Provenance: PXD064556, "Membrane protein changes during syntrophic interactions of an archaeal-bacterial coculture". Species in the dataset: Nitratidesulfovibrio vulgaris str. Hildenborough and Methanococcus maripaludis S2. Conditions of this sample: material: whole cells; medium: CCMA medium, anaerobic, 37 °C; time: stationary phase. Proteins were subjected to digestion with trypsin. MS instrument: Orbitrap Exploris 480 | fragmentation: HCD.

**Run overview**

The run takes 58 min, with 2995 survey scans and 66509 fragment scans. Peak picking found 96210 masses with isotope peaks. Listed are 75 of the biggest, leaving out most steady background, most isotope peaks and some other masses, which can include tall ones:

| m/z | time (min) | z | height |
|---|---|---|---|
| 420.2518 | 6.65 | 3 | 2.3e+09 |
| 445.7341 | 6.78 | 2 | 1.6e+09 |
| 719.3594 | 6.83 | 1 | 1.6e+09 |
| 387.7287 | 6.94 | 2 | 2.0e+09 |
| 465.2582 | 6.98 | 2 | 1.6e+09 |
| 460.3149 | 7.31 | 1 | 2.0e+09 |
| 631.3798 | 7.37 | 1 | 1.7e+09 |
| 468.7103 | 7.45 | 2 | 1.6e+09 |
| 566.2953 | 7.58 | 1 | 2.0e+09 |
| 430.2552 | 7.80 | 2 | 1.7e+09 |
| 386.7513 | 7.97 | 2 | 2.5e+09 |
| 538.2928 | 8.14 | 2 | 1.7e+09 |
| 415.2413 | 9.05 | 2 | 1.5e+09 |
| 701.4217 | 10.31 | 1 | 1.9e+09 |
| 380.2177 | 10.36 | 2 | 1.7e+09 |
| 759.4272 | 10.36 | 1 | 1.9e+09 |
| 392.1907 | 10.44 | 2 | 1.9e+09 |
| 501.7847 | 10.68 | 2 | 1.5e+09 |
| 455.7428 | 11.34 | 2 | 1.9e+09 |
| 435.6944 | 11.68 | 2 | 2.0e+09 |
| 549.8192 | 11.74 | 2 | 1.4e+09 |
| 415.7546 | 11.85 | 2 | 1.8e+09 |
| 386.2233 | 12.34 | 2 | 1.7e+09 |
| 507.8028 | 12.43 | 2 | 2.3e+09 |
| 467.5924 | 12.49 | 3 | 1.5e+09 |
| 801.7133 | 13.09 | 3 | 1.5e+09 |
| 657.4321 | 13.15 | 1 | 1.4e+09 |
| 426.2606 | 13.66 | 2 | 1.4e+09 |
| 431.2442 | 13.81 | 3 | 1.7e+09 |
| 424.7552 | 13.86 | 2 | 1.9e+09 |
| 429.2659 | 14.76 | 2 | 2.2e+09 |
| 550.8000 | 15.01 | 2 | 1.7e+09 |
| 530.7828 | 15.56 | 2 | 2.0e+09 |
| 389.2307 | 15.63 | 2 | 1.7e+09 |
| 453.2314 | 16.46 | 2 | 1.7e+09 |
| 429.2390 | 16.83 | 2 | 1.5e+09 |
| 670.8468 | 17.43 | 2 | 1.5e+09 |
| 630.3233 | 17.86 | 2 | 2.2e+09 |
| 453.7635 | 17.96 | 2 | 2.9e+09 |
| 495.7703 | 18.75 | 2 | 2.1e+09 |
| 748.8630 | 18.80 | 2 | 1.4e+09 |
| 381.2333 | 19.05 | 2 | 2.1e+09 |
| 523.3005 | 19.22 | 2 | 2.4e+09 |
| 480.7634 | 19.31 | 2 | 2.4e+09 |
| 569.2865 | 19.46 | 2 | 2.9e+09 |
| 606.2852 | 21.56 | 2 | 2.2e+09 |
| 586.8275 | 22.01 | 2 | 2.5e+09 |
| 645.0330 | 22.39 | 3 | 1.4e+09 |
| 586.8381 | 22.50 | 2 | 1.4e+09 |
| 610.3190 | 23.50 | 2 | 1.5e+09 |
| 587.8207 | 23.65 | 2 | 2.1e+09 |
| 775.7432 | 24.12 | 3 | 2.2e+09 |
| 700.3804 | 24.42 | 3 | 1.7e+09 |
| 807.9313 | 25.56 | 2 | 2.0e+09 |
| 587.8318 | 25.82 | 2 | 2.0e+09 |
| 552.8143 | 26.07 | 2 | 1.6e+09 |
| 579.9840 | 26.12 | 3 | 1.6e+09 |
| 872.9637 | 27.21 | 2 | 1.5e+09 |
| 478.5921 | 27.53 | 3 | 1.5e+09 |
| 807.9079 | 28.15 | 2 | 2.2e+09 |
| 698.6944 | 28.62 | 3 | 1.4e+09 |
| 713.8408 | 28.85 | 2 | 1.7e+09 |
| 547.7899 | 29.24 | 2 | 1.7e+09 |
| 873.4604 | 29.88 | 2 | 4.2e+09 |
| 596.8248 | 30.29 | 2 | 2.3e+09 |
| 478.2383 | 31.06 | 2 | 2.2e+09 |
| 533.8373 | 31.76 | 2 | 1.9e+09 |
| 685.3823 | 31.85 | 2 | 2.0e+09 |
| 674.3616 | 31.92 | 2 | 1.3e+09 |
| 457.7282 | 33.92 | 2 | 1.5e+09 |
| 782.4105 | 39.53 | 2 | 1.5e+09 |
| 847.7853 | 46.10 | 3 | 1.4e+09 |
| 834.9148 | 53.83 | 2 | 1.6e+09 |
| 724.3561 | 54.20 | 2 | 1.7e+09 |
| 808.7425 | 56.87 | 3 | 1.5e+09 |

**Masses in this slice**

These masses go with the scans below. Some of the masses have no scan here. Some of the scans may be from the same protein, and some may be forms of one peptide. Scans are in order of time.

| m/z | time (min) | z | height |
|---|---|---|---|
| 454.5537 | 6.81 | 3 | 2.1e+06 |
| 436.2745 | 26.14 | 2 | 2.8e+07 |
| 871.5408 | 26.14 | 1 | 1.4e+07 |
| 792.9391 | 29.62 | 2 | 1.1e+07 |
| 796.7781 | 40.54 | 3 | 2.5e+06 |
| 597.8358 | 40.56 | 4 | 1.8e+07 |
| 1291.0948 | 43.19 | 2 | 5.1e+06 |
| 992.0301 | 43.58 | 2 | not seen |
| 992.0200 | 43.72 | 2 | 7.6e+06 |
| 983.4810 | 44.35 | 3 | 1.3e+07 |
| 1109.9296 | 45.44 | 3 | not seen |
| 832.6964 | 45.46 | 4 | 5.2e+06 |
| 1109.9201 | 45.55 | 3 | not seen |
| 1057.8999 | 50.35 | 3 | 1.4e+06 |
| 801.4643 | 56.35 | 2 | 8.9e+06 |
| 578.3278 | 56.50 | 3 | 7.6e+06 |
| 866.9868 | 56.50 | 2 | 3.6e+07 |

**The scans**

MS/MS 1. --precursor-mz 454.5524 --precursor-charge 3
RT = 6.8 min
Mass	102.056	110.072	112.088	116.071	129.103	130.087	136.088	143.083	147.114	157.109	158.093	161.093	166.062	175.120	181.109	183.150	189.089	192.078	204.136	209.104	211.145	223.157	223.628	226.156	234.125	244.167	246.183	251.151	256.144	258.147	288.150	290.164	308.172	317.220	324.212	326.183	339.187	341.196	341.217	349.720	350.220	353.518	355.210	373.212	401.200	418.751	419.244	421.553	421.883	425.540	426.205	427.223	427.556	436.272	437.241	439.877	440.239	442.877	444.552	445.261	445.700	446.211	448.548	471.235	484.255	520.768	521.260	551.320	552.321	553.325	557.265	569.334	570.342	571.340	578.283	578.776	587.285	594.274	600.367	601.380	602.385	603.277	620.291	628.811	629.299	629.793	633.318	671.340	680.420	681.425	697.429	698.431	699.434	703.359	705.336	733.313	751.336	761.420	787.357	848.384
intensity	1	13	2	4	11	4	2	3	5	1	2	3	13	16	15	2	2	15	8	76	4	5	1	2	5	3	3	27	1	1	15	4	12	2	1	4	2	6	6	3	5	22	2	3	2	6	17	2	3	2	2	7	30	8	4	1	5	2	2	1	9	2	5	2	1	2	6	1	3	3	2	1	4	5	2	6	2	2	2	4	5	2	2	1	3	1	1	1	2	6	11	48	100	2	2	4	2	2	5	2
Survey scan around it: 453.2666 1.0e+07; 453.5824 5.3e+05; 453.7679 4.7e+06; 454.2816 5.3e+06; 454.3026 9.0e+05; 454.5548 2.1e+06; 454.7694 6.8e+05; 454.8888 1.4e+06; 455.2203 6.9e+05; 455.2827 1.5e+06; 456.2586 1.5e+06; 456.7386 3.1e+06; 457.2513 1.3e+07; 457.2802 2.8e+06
ID: STDTRPEERDR (confidence 90%)
Labelled peaks: 102.056 is E immonium; 112.088 is R-NH3 immonium; 157.109 is y1-H2O; 158.093 is y1-NH3; 161.093 is a2; 175.120 is y1; 189.089 is b2; 223.628 is y3^2; 288.150 is y4^2; 353.518 is y8^3; 401.200 is y6^2; 425.540 is y10^3; 448.548 is prec-H2O^3; 520.768 is y8-H2O^2; 521.260 is y8-NH3^2; 578.283 is y9-H2O^2; 578.776 is y9-NH3^2; 587.285 is y9^2; 594.274 is b10^2; 628.811 is y10-H2O^2; 629.299 is y10-NH3^2; 787.357 is b7

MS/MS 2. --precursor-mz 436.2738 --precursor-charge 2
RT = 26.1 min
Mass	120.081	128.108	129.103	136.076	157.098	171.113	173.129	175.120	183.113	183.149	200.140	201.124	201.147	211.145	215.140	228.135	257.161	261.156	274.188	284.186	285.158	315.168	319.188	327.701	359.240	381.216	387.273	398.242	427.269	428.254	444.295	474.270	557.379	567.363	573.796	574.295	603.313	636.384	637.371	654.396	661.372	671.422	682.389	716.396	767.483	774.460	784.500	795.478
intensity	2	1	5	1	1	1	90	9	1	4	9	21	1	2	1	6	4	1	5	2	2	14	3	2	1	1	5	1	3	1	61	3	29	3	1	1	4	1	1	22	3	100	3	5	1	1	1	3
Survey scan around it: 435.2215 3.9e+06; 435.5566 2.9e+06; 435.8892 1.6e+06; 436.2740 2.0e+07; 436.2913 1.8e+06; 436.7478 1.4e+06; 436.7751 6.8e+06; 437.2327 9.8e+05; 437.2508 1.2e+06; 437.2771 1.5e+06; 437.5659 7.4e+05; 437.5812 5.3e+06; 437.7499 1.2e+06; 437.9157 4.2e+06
ID: SLNLGIVR (confidence 99%)
Labelled peaks: 171.113 is internal LG; 173.129 is a2; 175.120 is y1; 183.113 is b2-H2O; 200.140 is internal LN-CO; 201.124 is b2; 228.135 is internal LN; 257.161 is y2-NH3; 274.188 is y2; 285.158 is internal NLG; 315.168 is b3; 327.701 is y6-NH3^2; 387.273 is y3; 398.242 is internal LNLG; 427.269 is prec-H2O^2; 428.254 is b4; 444.295 is y4; 557.379 is y5; 654.396 is y6-NH3; 671.422 is y6; 767.483 is y7-NH3; 784.500 is y7

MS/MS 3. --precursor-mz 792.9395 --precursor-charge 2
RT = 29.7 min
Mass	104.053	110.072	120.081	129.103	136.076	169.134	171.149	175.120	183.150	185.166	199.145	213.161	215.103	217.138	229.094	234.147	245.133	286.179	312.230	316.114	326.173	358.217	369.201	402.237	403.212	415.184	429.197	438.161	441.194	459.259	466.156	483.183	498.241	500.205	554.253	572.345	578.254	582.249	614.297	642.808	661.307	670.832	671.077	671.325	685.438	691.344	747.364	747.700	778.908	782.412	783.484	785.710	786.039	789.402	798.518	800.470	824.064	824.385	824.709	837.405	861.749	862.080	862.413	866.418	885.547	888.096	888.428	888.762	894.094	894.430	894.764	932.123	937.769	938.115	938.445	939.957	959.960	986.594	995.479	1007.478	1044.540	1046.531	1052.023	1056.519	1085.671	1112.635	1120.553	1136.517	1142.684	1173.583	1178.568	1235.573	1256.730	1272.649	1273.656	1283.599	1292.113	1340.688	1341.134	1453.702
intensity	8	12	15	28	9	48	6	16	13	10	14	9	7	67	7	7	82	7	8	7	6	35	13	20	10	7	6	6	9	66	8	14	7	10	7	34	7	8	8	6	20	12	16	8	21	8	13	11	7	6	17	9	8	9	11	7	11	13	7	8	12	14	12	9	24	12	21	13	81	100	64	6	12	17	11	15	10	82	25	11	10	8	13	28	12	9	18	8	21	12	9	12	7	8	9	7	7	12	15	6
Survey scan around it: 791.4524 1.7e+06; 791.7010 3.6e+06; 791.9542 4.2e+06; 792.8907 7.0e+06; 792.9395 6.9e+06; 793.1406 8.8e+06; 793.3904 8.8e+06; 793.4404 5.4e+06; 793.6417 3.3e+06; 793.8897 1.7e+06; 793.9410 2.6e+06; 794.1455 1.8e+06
ID: VDNNGVTSLIIGPASK (confidence 99%)
Labelled peaks: 129.103 is y1-H2O; 215.103 is b2; 234.147 is y2; 402.237 is y4; 459.259 is y5; 483.183 is b5-NH3; 500.205 is b5; 572.345 is y6; 582.249 is b6-NH3; 685.438 is y7; 798.518 is y8; 885.547 is y9; 986.594 is y10; 1085.671 is y11; 1142.684 is y12; 1256.730 is y13
Apparently also in the isolation window: LMLMPLDDHLAHRGDGIFESMKYEHGR, charge 4, m/z 792.89; its peaks: 175.120 is y1; 245.133 is b2; 358.217 is b3; 369.201 is y3; 661.307 is y5; 789.402 is y6; 1007.478 is y8; 1136.517 is y9; 1283.599 is y10; 1453.702 is y12

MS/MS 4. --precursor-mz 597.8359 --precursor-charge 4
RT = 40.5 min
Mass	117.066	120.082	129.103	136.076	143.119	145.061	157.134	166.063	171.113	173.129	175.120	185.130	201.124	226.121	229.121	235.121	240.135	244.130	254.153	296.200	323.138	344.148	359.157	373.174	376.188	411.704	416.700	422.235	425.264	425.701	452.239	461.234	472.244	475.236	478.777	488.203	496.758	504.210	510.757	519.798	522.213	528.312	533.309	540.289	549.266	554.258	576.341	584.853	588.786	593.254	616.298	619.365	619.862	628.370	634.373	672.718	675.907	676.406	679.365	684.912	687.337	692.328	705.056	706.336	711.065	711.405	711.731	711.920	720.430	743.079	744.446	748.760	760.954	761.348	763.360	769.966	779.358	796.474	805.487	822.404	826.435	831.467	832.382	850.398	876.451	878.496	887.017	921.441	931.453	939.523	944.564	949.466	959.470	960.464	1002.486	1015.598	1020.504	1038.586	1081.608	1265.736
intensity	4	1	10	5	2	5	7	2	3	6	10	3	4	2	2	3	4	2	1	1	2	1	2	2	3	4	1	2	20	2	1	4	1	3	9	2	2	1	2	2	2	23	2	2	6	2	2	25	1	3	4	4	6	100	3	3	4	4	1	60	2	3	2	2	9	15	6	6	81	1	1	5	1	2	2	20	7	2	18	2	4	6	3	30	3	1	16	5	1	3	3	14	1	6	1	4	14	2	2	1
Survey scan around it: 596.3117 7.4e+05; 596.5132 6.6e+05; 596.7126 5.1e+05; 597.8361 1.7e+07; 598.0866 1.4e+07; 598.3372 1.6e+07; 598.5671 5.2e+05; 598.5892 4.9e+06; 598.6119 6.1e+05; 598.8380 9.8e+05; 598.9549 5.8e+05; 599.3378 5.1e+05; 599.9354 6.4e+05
ID: GSIDDKYAVALSLVLFRDHLR (confidence 99%)
Labelled peaks: 117.066 is a2; 120.082 is F immonium; 136.076 is Y immonium; 143.119 is internal AV-CO; 145.061 is b2; 157.134 is internal AL-CO; 171.113 is internal AV; 173.129 is internal SI-CO; 175.120 is y1; 185.130 is internal AL; 201.124 is internal SI; 229.121 is internal ID; 240.135 is b3-H2O; 244.130 is internal DK; 344.148 is internal IDD; 359.157 is internal DDK; 373.174 is b4; 416.700 is b8-H2O^2; 422.235 is y6^2; 425.264 is y3; 425.701 is b8^2; 472.244 is internal IDDK; 475.236 is b9^2; 478.777 is y7^2; 488.203 is b5; 510.757 is b10^2; 519.798 is y8-NH3^2; 528.312 is y8^2; 540.289 is y4; 576.341 is y9-NH3^2; 584.853 is y9^2; 616.298 is b6; 619.365 is y10-H2O^2; 619.862 is y10-NH3^2; 628.370 is y10^2; 634.373 is y16^3; 672.718 is y17^3; 675.907 is y11-H2O^2; 676.406 is y11-NH3^2; 679.365 is y5-NH3; 684.912 is y11^2; 711.065 is y18^3; 711.405 is y18^3 M+1; 711.920 is y12-NH3^2; 720.430 is y12^2; 748.760 is y19^3; 760.954 is y13-H2O^2; 761.348 is b7-H2O; 769.966 is y13^2; 779.358 is b7; 796.474 is y14-H2O^2; 805.487 is y14^2; 822.404 is a8; 826.435 is y6-NH3; 832.382 is b8-H2O; 850.398 is b8; 878.496 is y15-NH3^2; 887.017 is y15^2; 931.453 is b9-H2O; 939.523 is y7-NH3; 949.466 is b9; 1002.486 is b10-H2O; 1020.504 is b10; 1038.586 is y8-NH3

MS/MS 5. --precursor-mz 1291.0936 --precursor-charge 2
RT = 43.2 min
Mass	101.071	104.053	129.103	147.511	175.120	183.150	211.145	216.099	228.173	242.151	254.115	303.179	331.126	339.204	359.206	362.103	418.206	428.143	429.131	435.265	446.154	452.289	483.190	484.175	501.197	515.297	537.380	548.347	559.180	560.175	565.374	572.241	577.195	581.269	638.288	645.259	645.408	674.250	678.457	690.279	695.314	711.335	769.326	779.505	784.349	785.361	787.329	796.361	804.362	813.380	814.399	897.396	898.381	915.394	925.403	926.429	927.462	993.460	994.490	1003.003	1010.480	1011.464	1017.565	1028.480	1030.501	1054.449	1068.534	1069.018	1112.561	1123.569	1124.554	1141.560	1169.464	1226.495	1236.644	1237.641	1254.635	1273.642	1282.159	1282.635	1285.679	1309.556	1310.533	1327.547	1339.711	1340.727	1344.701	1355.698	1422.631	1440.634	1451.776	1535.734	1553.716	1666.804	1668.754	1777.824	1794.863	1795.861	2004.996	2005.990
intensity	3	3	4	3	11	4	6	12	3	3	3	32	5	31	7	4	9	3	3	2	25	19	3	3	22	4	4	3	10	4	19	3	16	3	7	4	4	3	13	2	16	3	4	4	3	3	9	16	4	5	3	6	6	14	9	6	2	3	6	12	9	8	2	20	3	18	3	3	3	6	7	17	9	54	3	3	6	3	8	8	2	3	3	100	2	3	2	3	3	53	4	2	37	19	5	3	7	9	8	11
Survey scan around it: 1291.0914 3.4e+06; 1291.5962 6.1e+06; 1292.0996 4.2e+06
ID: SQDDMPLQLLITGDEETGGYDGAR (confidence 99%)
Labelled peaks: 101.071 is Q immonium; 104.053 is M immonium; 175.120 is y1; 183.150 is internal PL-CO; 211.145 is internal PL; 216.099 is b2; 242.151 is internal LQ; 303.179 is y3; 331.126 is b3; 339.204 is internal PLQ; 362.103 is internal DDM; 418.206 is y4; 428.143 is b4-H2O; 429.131 is b4-NH3; 446.154 is b4; 452.289 is internal PLQL; 559.180 is b5-H2O; 560.175 is b5-NH3; 565.374 is internal PLQLL; 577.195 is b5; 581.269 is y5; 638.288 is y6; 674.250 is b6; 678.457 is internal PLQLLI; 695.314 is y7; 769.326 is b7-H2O; 787.329 is b7; 796.361 is y8; 915.394 is b8; 925.403 is y9; 994.490 is y19-NH3^2; 1003.003 is y19^2; 1028.480 is b9; 1054.449 is y10; 1068.534 is y20^2; 1141.560 is b10; 1169.464 is y11; 1226.495 is y12; 1236.644 is b11-H2O; 1237.641 is b11-H2O M+1; 1254.635 is b11; 1310.533 is y13-NH3; 1327.547 is y13; 1355.698 is b12; 1422.631 is y14-H2O; 1440.634 is y14; 1553.716 is y15; 1666.804 is y16; 1777.824 is y17-NH3; 1794.863 is y17; 1795.861 is y17 M+1; 2004.996 is y19; 2005.990 is y19 M+1

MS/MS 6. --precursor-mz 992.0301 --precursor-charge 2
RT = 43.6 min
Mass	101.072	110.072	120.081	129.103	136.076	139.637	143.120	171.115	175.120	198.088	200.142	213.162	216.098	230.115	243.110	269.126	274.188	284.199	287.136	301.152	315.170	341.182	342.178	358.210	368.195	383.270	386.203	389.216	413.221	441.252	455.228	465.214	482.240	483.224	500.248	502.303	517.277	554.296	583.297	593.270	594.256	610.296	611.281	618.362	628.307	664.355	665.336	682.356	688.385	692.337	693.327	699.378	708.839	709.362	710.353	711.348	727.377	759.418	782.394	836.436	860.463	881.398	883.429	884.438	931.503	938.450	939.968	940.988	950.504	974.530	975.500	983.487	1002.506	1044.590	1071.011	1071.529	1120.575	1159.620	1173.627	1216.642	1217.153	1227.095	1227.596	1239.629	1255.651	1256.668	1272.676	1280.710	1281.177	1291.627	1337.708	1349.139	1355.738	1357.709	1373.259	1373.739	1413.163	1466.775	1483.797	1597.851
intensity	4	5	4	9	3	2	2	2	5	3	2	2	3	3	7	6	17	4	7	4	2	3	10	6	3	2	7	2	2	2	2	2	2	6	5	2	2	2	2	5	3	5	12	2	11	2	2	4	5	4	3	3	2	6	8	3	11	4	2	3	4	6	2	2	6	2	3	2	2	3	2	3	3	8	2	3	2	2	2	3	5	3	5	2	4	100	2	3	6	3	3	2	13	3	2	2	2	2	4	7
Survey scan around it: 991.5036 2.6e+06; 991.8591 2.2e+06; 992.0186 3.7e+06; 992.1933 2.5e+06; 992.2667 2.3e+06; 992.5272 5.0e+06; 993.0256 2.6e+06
ID: AGSAVNQVPDLATAWLDVR (confidence 99%)
Labelled peaks: 101.072 is a2; 143.120 is internal AV-CO; 171.115 is internal AV; 175.120 is y1; 198.088 is b3-H2O; 216.098 is b3; 243.110 is internal NQ; 269.126 is b4-H2O; 274.188 is y2; 287.136 is b4; 315.170 is internal GSAV; 342.178 is internal VNQ; 358.210 is a5; 368.195 is b5-H2O; 386.203 is b5; 389.216 is y3; 482.240 is b6-H2O; 483.224 is b6-NH3; 500.248 is b6; 502.303 is y4; 610.296 is b7-H2O; 611.281 is b7-NH3; 628.307 is b7; 688.385 is y5; 699.378 is a8; 709.362 is b8-H2O; 710.353 is b8-NH3; 727.377 is b8; 759.418 is y6; 860.463 is y7; 931.503 is y8; 1044.590 is y9; 1159.620 is y10; 1256.668 is y11; 1355.738 is y12; 1466.775 is y13-NH3; 1483.797 is y13; 1597.851 is y14

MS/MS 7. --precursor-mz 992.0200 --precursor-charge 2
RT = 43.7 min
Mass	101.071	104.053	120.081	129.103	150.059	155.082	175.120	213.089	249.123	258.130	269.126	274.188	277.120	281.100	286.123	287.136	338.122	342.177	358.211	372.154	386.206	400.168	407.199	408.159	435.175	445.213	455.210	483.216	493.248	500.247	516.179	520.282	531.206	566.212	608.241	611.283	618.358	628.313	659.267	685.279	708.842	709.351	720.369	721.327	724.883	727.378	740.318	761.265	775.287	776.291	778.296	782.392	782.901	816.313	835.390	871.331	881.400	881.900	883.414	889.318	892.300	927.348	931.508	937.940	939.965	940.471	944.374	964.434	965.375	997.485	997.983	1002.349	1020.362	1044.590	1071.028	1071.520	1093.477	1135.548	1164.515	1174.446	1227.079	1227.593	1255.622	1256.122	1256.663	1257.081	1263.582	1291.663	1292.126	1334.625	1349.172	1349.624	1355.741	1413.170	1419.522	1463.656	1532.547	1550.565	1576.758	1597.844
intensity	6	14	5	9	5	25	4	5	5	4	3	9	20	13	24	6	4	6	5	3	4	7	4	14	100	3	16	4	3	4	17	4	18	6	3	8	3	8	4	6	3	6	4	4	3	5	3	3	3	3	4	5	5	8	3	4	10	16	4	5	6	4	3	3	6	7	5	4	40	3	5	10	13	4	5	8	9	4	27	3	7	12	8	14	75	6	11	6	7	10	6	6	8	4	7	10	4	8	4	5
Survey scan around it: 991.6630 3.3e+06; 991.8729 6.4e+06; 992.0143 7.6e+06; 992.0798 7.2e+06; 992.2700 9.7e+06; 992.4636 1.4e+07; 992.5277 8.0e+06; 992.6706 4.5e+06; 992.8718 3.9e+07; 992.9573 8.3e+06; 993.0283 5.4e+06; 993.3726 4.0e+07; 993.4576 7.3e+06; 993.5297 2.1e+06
The same precursor as scan 6 and at about the same time. Recurring here: scan 6's b8, y1, y2, y8, y9, y11, y12 and y14.
ID: AGSAVNQVPDLATAWLDVR (confidence 99%)
Labelled peaks: 101.071 is a2; 175.120 is y1; 269.126 is b4-H2O; 274.188 is y2; 287.136 is b4; 358.211 is a5; 386.206 is b5; 483.216 is b6-NH3; 500.247 is b6; 611.283 is b7-NH3; 628.313 is b7; 727.378 is b8; 931.508 is y8; 1044.590 is y9; 1256.663 is y11; 1355.741 is y12; 1597.844 is y14
Apparently also in the isolation window: FEMIEAVAEEDEALMEK, charge 2, m/z 992.46; its peaks: 277.120 is b2; 407.199 is y3; 408.159 is b3; 520.282 is y4; 720.369 is y6; 721.327 is b6; 835.390 is y7; 964.434 is y8; 1093.477 is y9; 1164.515 is y10; 1263.582 is y11; 1334.625 is y12; 1463.656 is y13; 1576.758 is y14

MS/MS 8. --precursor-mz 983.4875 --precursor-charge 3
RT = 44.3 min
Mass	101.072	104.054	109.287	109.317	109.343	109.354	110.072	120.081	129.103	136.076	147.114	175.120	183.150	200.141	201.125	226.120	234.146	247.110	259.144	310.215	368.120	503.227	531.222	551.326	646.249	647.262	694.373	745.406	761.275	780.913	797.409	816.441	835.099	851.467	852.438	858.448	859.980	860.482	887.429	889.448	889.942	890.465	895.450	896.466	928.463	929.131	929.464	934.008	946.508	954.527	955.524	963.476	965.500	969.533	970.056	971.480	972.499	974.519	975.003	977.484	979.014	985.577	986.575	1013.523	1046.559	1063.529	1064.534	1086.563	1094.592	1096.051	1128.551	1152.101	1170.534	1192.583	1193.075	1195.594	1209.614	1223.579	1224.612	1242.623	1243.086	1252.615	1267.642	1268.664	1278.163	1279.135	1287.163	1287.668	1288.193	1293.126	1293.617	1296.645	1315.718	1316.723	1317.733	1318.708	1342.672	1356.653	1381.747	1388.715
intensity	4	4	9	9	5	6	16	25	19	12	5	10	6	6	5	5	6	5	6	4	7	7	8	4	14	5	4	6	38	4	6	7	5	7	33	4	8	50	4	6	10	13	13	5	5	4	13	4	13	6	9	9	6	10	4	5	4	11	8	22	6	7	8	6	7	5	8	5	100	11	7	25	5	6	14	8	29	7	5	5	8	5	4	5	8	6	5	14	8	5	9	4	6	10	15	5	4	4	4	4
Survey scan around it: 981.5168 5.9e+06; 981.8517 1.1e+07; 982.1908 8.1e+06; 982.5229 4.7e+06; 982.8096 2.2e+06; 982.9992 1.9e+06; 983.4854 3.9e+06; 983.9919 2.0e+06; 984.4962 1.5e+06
ID: YTEHDDPQALFAAMQESIRGELVATR (confidence 90%)
Labelled peaks: 101.072 is Q immonium; 104.054 is M immonium; 110.072 is H immonium; 120.081 is F immonium; 136.076 is Y immonium; 175.120 is y1; 247.110 is b2-H2O; 259.144 is y2-NH3; 368.120 is internal HDD; 503.227 is a4; 531.222 is b4; 551.326 is y10^2; 646.249 is b5; 761.275 is b6; 780.913 is y14^2; 816.441 is y15^2; 895.450 is y24^3; 929.131 is y25^3; 929.464 is y25^3 M+1; 946.508 is y17^2; 977.484 is prec-H2O^3; 1094.592 is y20^2; 1152.101 is y21^2; 1209.614 is y22^2; 1243.086 is b22-H2O^2; 1293.126 is b23-NH3^2; 1293.617 is b23-NH3^2 M+1; 1342.672 is y24^2

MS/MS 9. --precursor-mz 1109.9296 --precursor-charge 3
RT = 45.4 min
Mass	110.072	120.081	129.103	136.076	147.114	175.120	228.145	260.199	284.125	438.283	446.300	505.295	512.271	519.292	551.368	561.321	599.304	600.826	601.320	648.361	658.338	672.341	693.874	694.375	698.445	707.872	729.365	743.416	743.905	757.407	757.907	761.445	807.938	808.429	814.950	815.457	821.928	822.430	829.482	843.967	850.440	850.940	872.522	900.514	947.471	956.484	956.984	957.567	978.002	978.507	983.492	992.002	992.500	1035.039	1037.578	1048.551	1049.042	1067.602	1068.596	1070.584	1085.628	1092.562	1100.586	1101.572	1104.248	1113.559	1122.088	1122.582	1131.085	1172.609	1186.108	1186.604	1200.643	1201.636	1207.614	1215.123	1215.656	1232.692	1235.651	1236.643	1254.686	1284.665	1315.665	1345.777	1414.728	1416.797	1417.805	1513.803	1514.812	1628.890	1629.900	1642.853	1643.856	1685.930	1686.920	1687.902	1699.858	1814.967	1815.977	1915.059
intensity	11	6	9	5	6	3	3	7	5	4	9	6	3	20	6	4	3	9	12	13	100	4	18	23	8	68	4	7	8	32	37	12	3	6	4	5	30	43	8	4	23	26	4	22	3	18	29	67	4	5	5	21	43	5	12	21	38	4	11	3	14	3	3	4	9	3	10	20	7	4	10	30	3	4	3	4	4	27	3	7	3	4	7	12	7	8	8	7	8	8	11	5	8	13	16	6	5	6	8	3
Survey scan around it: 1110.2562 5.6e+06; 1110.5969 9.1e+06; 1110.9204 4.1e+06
ID: RAPLLFMAHYDVVEGPDALFQPVLSDSVLK (confidence 99%)
Labelled peaks: 110.072 is H immonium; 120.081 is F immonium; 129.103 is y1-H2O; 136.076 is Y immonium; 147.114 is y1; 228.145 is b2; 260.199 is y2; 284.125 is internal EGP; 438.283 is b4; 446.300 is y4; 512.271 is internal PVLSD; 519.292 is b9^2; 551.368 is b5; 561.321 is y5; 599.304 is internal PVLSDS; 600.826 is b10^2; 648.361 is y6; 658.338 is b11^2; 672.341 is internal PDALFQ; 698.445 is b6; 707.872 is b12^2; 757.407 is b13^2; 757.907 is y14-NH3^2; 761.445 is y7; 814.950 is y15^2; 815.457 is y15^2 M+1; 821.928 is b14^2; 822.430 is b14^2 M+1; 829.482 is b7; 850.440 is b15^2; 850.940 is b15^2 M+1; 872.522 is a8; 900.514 is b8; 947.471 is b17-H2O^2; 956.484 is b17^2; 956.984 is b17^2 M+1; 957.567 is y9; 983.492 is b18-NH3^2; 992.002 is b18^2; 992.500 is b18^2 M+1; 1037.578 is b9; 1048.551 is b19^2; 1067.602 is y10-H2O; 1068.596 is y10-NH3; 1085.628 is y10; 1104.248 is prec-NH3^3; 1113.559 is b20-NH3^2; 1122.088 is b20^2; 1122.582 is b20^2 M+1; 1186.108 is b21^2; 1200.643 is b10; 1215.656 is y11-NH3; 1232.692 is y11; 1315.665 is b11; 1345.777 is y12; 1414.728 is b12; 1416.797 is y13; 1417.805 is y13 M+1; 1513.803 is b13; 1514.812 is y14-NH3; 1628.890 is y15; 1629.900 is y15 M+1; 1642.853 is b14; 1643.856 is b14 M+1; 1685.930 is y16; 1686.920 is y16 M+1; 1699.858 is b15; 1814.967 is y17; 1815.977 is y17 M+1

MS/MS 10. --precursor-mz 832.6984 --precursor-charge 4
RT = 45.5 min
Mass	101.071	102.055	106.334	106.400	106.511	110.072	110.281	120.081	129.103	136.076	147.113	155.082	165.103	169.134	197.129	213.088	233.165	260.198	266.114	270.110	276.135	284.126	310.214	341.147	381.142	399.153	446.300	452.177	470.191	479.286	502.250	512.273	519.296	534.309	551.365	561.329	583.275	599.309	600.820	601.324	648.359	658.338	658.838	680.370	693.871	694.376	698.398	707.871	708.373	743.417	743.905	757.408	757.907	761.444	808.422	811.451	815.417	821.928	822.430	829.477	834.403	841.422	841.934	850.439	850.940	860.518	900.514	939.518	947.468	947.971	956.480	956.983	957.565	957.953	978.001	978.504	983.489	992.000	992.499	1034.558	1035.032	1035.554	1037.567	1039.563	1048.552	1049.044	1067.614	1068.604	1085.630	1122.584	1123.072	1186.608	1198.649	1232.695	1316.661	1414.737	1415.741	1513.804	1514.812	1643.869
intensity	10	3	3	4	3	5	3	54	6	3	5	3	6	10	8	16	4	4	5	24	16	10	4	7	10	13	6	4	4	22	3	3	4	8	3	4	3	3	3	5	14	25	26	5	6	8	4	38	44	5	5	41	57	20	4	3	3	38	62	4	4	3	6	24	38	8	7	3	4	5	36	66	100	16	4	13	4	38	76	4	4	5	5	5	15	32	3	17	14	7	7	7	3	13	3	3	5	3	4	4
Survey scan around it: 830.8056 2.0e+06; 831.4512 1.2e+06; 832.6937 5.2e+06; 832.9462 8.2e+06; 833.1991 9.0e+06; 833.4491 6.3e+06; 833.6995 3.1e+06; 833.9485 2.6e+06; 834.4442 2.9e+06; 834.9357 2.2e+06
The same neutral mass as scan 9, in a different charge state and at about the same time. Recurring here: scan 9's y2, y4, y5, y6, y7, y9, y10 and y11.
ID: RAPLLFMAHYDVVEGPDALFQPVLSDSVLK (confidence 99%)
Labelled peaks: 101.071 is Q immonium; 102.055 is E immonium; 110.072 is H immonium; 120.081 is F immonium; 129.103 is y1-H2O; 136.076 is Y immonium; 147.113 is y1; 155.082 is internal GP; 169.134 is internal PV-CO; 197.129 is internal PV; 213.088 is internal PD; 260.198 is y2; 266.114 is internal EGP-H2O; 270.110 is internal GPD; 276.135 is internal FQ; 284.126 is internal EGP; 310.214 is internal PVL; 341.147 is internal GPDA; 399.153 is internal EGPD; 446.300 is y4; 479.286 is y9^2; 512.273 is internal PVLSD; 519.296 is b9^2; 534.309 is y10-H2O^2; 551.365 is b5; 561.329 is y5; 599.309 is internal PVLSDS; 600.820 is b10^2; 648.359 is y6; 658.338 is b11^2; 658.838 is b11^2 M+1; 707.871 is b12^2; 708.373 is b12^2 M+1; 757.408 is b13^2; 757.907 is y14-NH3^2; 761.444 is y7; 821.928 is b14^2; 822.430 is b14^2 M+1; 829.477 is b7; 841.934 is b15-NH3^2; 850.439 is b15^2; 850.940 is b15^2 M+1; 860.518 is y8; 900.514 is b8; 947.468 is b17-H2O^2; 947.971 is b17-NH3^2; 956.480 is b17^2; 956.983 is b17^2 M+1; 957.565 is y9; 983.489 is b18-NH3^2; 992.000 is b18^2; 992.499 is b18^2 M+1; 1037.567 is b9; 1048.552 is b19^2; 1067.614 is y10-H2O; 1068.604 is y10-NH3; 1085.630 is y10; 1232.695 is y11; 1414.737 is b12; 1513.804 is b13; 1514.812 is y14-NH3

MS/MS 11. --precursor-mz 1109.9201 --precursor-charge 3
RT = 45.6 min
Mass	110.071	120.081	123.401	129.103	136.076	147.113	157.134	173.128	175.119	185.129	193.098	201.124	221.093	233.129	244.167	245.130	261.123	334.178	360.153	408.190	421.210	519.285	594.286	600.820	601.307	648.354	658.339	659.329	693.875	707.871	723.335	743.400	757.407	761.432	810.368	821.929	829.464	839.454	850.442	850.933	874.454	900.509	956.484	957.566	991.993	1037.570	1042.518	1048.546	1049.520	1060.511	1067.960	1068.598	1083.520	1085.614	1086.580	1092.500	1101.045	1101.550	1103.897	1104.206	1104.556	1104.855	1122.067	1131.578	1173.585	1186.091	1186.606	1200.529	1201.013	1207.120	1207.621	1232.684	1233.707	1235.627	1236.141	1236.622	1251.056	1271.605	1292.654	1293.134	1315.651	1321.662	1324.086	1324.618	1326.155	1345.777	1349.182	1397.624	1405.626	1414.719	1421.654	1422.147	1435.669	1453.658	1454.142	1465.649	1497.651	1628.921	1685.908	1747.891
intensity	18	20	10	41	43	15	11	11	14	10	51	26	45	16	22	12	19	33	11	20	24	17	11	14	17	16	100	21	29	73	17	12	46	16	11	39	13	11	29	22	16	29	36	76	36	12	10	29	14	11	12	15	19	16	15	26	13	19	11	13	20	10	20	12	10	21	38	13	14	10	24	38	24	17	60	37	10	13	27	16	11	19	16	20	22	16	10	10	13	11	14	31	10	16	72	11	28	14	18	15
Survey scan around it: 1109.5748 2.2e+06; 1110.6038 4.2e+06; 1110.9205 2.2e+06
Same neutral mass as scan 10, at another charge and at about the same time. Shared peaks include that scan's b18^2, b19^2, y1, y6, y7, y9, y10 and y11.
ID: RAPLLFMAHYDVVEGPDALFQPVLSDSVLK (confidence 90%)
Labelled peaks: 110.071 is H immonium; 120.081 is F immonium; 129.103 is y1-H2O; 136.076 is Y immonium; 147.113 is y1; 519.285 is b9^2; 600.820 is b10^2; 648.354 is y6; 658.339 is b11^2; 707.871 is b12^2; 757.407 is b13^2; 761.432 is y7; 821.929 is b14^2; 829.464 is b7; 850.442 is b15^2; 900.509 is b8; 956.484 is b17^2; 957.566 is y9; 991.993 is b18^2; 1037.570 is b9; 1048.546 is b19^2; 1068.598 is y10-NH3; 1085.614 is y10; 1103.897 is prec-H2O^3; 1122.067 is b20^2; 1186.091 is b21^2; 1232.684 is y11; 1315.651 is b11; 1345.777 is y12; 1414.719 is b12; 1628.921 is y15; 1685.908 is y16

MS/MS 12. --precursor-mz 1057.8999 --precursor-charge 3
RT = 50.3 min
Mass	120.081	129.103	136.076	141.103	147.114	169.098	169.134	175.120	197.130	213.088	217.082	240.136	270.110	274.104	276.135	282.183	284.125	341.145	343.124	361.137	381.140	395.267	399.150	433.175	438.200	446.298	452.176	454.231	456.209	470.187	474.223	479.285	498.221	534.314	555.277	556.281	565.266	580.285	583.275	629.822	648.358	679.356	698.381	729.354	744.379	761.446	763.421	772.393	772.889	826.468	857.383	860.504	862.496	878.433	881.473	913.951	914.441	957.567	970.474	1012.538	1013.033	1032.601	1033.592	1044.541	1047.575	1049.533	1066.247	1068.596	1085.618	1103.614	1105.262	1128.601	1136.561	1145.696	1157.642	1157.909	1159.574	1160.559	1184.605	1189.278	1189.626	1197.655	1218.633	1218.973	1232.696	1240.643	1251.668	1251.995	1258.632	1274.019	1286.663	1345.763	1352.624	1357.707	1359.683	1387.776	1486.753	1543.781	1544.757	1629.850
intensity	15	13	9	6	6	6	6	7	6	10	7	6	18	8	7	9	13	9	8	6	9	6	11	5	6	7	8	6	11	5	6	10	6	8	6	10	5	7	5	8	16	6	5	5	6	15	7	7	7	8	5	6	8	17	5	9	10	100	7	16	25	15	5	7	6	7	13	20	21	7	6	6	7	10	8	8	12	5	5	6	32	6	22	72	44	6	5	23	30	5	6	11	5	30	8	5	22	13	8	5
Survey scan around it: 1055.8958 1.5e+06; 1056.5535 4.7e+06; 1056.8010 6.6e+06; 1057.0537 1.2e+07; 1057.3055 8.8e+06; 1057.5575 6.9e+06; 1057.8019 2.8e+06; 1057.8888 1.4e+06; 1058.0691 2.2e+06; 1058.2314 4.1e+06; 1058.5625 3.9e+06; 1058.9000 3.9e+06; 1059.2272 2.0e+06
Relative to scan 11, this peptide measures about 156.06 Da lighter. The peaks in common include that scan's y1, y6, y7, y9, y10, y11 and y12. Shifted by that mass, divided by the ion's charge: scan 11's b11 to 1159.574 (b10 here), b12 to 1258.632 (b11 here), b15^2 to 772.393 (b14^2 here), b18^2 to 913.951 (b17^2 here).
ID: APLLFMAHYDVVEGPDALFQPVLSDSVLK (confidence 90%)
Labelled peaks: 120.081 is F immonium; 129.103 is y1-H2O; 136.076 is Y immonium; 141.103 is a2; 147.114 is y1; 169.098 is b2; 169.134 is internal PV-CO; 197.130 is internal PV; 213.088 is internal PD; 270.110 is internal GPD; 276.135 is internal FQ; 282.183 is b3; 284.125 is internal EGP; 341.145 is internal GPDA; 395.267 is b4; 399.150 is internal EGPD; 446.298 is y4; 479.285 is y9^2; 534.314 is y10-H2O^2; 580.285 is b10^2; 629.822 is b11^2; 648.358 is y6; 679.356 is b12^2; 761.446 is y7; 772.393 is b14^2; 772.889 is b14^2 M+1; 860.504 is y8; 878.433 is b16^2; 881.473 is b8; 913.951 is b17^2; 957.567 is y9; 970.474 is b18^2; 1044.541 is b9; 1068.596 is y10-NH3; 1085.618 is y10; 1159.574 is b10; 1232.696 is y11; 1240.643 is b11-H2O; 1258.632 is b11; 1345.763 is y12; 1357.707 is b12; 1486.753 is b13; 1543.781 is b14

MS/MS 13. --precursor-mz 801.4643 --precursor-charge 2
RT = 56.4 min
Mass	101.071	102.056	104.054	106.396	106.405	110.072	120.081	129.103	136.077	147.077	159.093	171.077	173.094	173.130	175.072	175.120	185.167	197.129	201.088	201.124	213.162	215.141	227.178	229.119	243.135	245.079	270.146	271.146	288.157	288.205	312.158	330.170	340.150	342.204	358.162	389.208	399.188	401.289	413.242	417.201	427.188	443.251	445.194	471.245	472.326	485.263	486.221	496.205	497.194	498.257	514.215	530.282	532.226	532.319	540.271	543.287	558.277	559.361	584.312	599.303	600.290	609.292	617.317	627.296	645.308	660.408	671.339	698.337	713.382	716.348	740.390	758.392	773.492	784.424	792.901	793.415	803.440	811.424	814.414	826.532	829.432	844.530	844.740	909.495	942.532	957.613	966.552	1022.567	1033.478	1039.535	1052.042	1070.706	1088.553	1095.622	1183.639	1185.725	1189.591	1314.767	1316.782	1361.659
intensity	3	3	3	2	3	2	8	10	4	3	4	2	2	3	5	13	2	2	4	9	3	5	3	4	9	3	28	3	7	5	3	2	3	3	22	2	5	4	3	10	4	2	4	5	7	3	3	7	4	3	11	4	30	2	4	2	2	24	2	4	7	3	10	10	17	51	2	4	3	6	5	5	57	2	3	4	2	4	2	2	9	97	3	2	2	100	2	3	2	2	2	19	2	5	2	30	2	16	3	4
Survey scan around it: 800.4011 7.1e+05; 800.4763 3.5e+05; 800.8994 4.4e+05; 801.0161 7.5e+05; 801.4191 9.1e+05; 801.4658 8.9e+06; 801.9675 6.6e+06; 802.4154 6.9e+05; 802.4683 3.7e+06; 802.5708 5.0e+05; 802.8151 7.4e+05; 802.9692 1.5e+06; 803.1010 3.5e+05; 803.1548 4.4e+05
ID: SSLEDILALTSALIR (confidence 99%)
Labelled peaks: 102.056 is E immonium; 147.077 is a2; 173.130 is internal SL-CO; 175.072 is b2; 175.120 is y1; 197.129 is internal LT-H2O; 201.124 is internal SL; 215.141 is internal LT; 227.178 is internal IL; 229.119 is internal DI; 243.135 is internal LE; 245.079 is internal ED; 270.146 is b3-H2O; 288.157 is b3; 288.205 is y2; 312.158 is internal SLE-H2O; 330.170 is internal SLE; 340.150 is internal LED-H2O; 342.204 is internal DIL; 358.162 is internal LED; 389.208 is a4; 399.188 is b4-H2O; 401.289 is y3; 413.242 is internal DILA; 417.201 is b4; 445.194 is internal SLED; 471.245 is internal LEDI; 472.326 is y4; 514.215 is b5-H2O; 532.226 is b5; 559.361 is y5; 617.317 is a6; 627.296 is b6-H2O; 645.308 is b6; 660.408 is y6; 740.390 is b7-H2O; 758.392 is b7; 773.492 is y7; 811.424 is b8-H2O; 829.432 is b8; 844.530 is y8; 957.613 is y9; 1070.706 is y10; 1185.725 is y11; 1314.767 is y12

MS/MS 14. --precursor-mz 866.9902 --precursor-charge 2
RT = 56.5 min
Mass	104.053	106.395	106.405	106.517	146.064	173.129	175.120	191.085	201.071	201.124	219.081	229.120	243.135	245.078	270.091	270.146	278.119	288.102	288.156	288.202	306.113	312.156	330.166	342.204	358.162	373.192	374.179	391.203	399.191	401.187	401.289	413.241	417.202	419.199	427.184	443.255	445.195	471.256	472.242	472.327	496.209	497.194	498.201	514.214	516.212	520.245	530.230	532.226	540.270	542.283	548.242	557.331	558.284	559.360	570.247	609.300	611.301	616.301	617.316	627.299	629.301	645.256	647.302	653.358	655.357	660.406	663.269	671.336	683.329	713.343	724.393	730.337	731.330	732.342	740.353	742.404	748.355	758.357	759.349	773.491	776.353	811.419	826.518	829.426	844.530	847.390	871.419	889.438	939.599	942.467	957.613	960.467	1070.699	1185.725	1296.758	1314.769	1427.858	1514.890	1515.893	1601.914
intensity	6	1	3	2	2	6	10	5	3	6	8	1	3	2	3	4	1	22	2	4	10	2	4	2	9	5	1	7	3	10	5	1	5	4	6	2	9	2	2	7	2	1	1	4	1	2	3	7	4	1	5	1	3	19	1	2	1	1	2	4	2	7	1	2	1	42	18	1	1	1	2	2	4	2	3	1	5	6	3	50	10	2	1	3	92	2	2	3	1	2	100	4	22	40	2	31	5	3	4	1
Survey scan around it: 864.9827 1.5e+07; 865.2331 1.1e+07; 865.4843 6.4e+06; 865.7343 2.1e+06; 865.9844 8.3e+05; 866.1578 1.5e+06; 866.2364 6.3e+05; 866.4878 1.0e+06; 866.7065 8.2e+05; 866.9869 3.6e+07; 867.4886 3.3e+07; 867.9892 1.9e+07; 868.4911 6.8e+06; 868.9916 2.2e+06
Compared with scan 13, the neutral mass is about 131.05 Da heavier. Shared peaks include that scan's y5, y6, y7, y8, y9, y10, y11 and y12. Shifted by that mass: that scan's b3 to 419.199 (b4 here), b4 to 548.242 (b5 here), b5 to 663.269 (b6 here), b6 to 776.353 (b7 here), b7 to 889.438 (b8 here).
ID: MSSLEDILALTSALIR (confidence 99%)
Labelled peaks: 104.053 is M immonium; 173.129 is internal SL-CO; 175.120 is y1; 191.085 is a2; 201.071 is b2-H2O; 201.124 is internal SL; 219.081 is b2; 229.120 is internal DI; 243.135 is internal LE; 245.078 is internal ED; 270.146 is internal SSL-H2O; 278.119 is a3; 288.102 is b3-H2O; 288.156 is internal SSL; 288.202 is y2; 306.113 is b3; 312.156 is internal SLE-H2O; 330.166 is internal SLE; 342.204 is internal DIL; 358.162 is internal LED; 391.203 is a4; 401.187 is b4-H2O; 401.289 is y3; 413.241 is internal DILA; 417.202 is internal SSLE; 419.199 is b4; 445.195 is internal SLED; 472.327 is y4; 520.245 is a5; 530.230 is b5-H2O; 548.242 is b5; 559.360 is y5; 645.256 is b6-H2O; 660.406 is y6; 663.269 is b6; 748.355 is a7; 773.491 is y7; 776.353 is b7; 826.518 is y8-H2O; 844.530 is y8; 871.419 is b8-H2O; 889.438 is b8; 939.599 is y9-H2O; 942.467 is b9-H2O; 957.613 is y9; 960.467 is b9; 1070.699 is y10; 1185.725 is y11; 1296.758 is y12-H2O; 1314.769 is y12; 1427.858 is y13; 1514.890 is y14; 1515.893 is y14 M+1; 1601.914 is y15

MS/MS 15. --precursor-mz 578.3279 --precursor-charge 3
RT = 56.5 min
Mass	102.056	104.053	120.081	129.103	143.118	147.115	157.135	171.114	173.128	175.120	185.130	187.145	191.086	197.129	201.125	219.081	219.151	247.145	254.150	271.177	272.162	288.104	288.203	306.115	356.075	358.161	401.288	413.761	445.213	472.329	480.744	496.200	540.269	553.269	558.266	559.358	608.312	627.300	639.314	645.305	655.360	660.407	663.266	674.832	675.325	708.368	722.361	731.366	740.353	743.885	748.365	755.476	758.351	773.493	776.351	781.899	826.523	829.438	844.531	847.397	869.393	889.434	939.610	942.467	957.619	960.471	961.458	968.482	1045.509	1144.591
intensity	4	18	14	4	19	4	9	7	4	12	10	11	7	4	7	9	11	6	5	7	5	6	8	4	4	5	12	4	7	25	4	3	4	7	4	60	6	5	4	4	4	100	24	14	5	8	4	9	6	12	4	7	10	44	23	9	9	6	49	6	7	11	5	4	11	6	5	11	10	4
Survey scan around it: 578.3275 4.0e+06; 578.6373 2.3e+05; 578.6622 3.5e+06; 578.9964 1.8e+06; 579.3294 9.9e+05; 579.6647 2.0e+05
Same neutral mass as scan 14, in a different charge state and at about the same time. Recurring here: scan 14's y2, y3, y4, y5, y6, y7, y8 and y9.
ID: MSSLEDILALTSALIR (confidence 99%)
Labelled peaks: 102.056 is E immonium; 104.053 is M immonium; 157.135 is internal LA-CO; 173.128 is internal SL-CO; 175.120 is y1; 185.130 is internal LA; 191.086 is a2; 201.125 is internal SL; 219.081 is b2; 254.150 is internal SAL-H2O; 271.177 is y2-NH3; 272.162 is internal SAL; 288.104 is b3-H2O; 288.203 is y2; 306.115 is b3; 358.161 is internal LED; 401.288 is y3; 413.761 is y8-H2O^2; 472.329 is y4; 559.358 is y5; 660.407 is y6; 663.266 is b6; 755.476 is y7-H2O; 758.351 is b7-H2O; 773.493 is y7; 776.351 is b7; 826.523 is y8-H2O; 844.531 is y8; 889.434 is b8; 939.610 is y9-H2O; 942.467 is b9-H2O; 957.619 is y9; 960.471 is b9

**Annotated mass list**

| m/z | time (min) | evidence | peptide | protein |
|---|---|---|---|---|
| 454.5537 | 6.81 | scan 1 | STDTRPEERDR | Peptidase, M20/M25/M40 family (Q728M8) |
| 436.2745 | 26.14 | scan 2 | SLNLGIVR | Peptidase, M20/M25/M40 family (Q728M8) |
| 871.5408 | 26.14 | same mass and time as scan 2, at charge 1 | SLNLGIVR | Peptidase, M20/M25/M40 family (Q728M8) |
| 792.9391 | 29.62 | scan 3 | VDNNGVTSLIIGPASK | Peptidase, M20/M25/M40 family (Q728M8) |
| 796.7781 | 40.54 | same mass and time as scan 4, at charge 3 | GSIDDKYAVALSLVLFRDHLR | Peptidase, M20/M25/M40 family (Q728M8) |
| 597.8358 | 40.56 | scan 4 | GSIDDKYAVALSLVLFRDHLR | Peptidase, M20/M25/M40 family (Q728M8) |
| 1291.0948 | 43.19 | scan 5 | SQDDMPLQLLITGDEETGGYDGAR | Peptidase, M20/M25/M40 family (Q728M8) |
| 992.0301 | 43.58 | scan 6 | AGSAVNQVPDLATAWLDVR | Peptidase, M20/M25/M40 family (Q728M8) |
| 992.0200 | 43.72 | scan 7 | AGSAVNQVPDLATAWLDVR | Peptidase, M20/M25/M40 family (Q728M8) |
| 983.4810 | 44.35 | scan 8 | YTEHDDPQALFAAMQESIRGELVATR | Peptidase, M20/M25/M40 family (Q728M8) |
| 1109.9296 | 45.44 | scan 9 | RAPLLFMAHYDVVEGPDALFQPVLSDSVLK | Peptidase, M20/M25/M40 family (Q728M8) |
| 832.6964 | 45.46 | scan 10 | RAPLLFMAHYDVVEGPDALFQPVLSDSVLK | Peptidase, M20/M25/M40 family (Q728M8) |
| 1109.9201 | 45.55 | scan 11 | RAPLLFMAHYDVVEGPDALFQPVLSDSVLK | Peptidase, M20/M25/M40 family (Q728M8) |
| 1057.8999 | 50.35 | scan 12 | APLLFMAHYDVVEGPDALFQPVLSDSVLK | Peptidase, M20/M25/M40 family (Q728M8) |
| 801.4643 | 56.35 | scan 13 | SSLEDILALTSALIR | Peptidase, M20/M25/M40 family (Q728M8) |
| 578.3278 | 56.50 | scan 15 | MSSLEDILALTSALIR | Peptidase, M20/M25/M40 family (Q728M8) |
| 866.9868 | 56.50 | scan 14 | MSSLEDILALTSALIR | Peptidase, M20/M25/M40 family (Q728M8) |

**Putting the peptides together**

- Scans 1, 2, 3, 4, 5, 6, 7, 8, 9, 10, 11, 12, 13, 14 and 15: 11 peptides of Peptidase, M20/M25/M40 family (DVU_2575, Q728M8, Nitratidesulfovibrio vulgaris). These scans cover residues 1-16, 19-29, 48-93, 96-116, 124-147 and 229-281 of its 366 residues.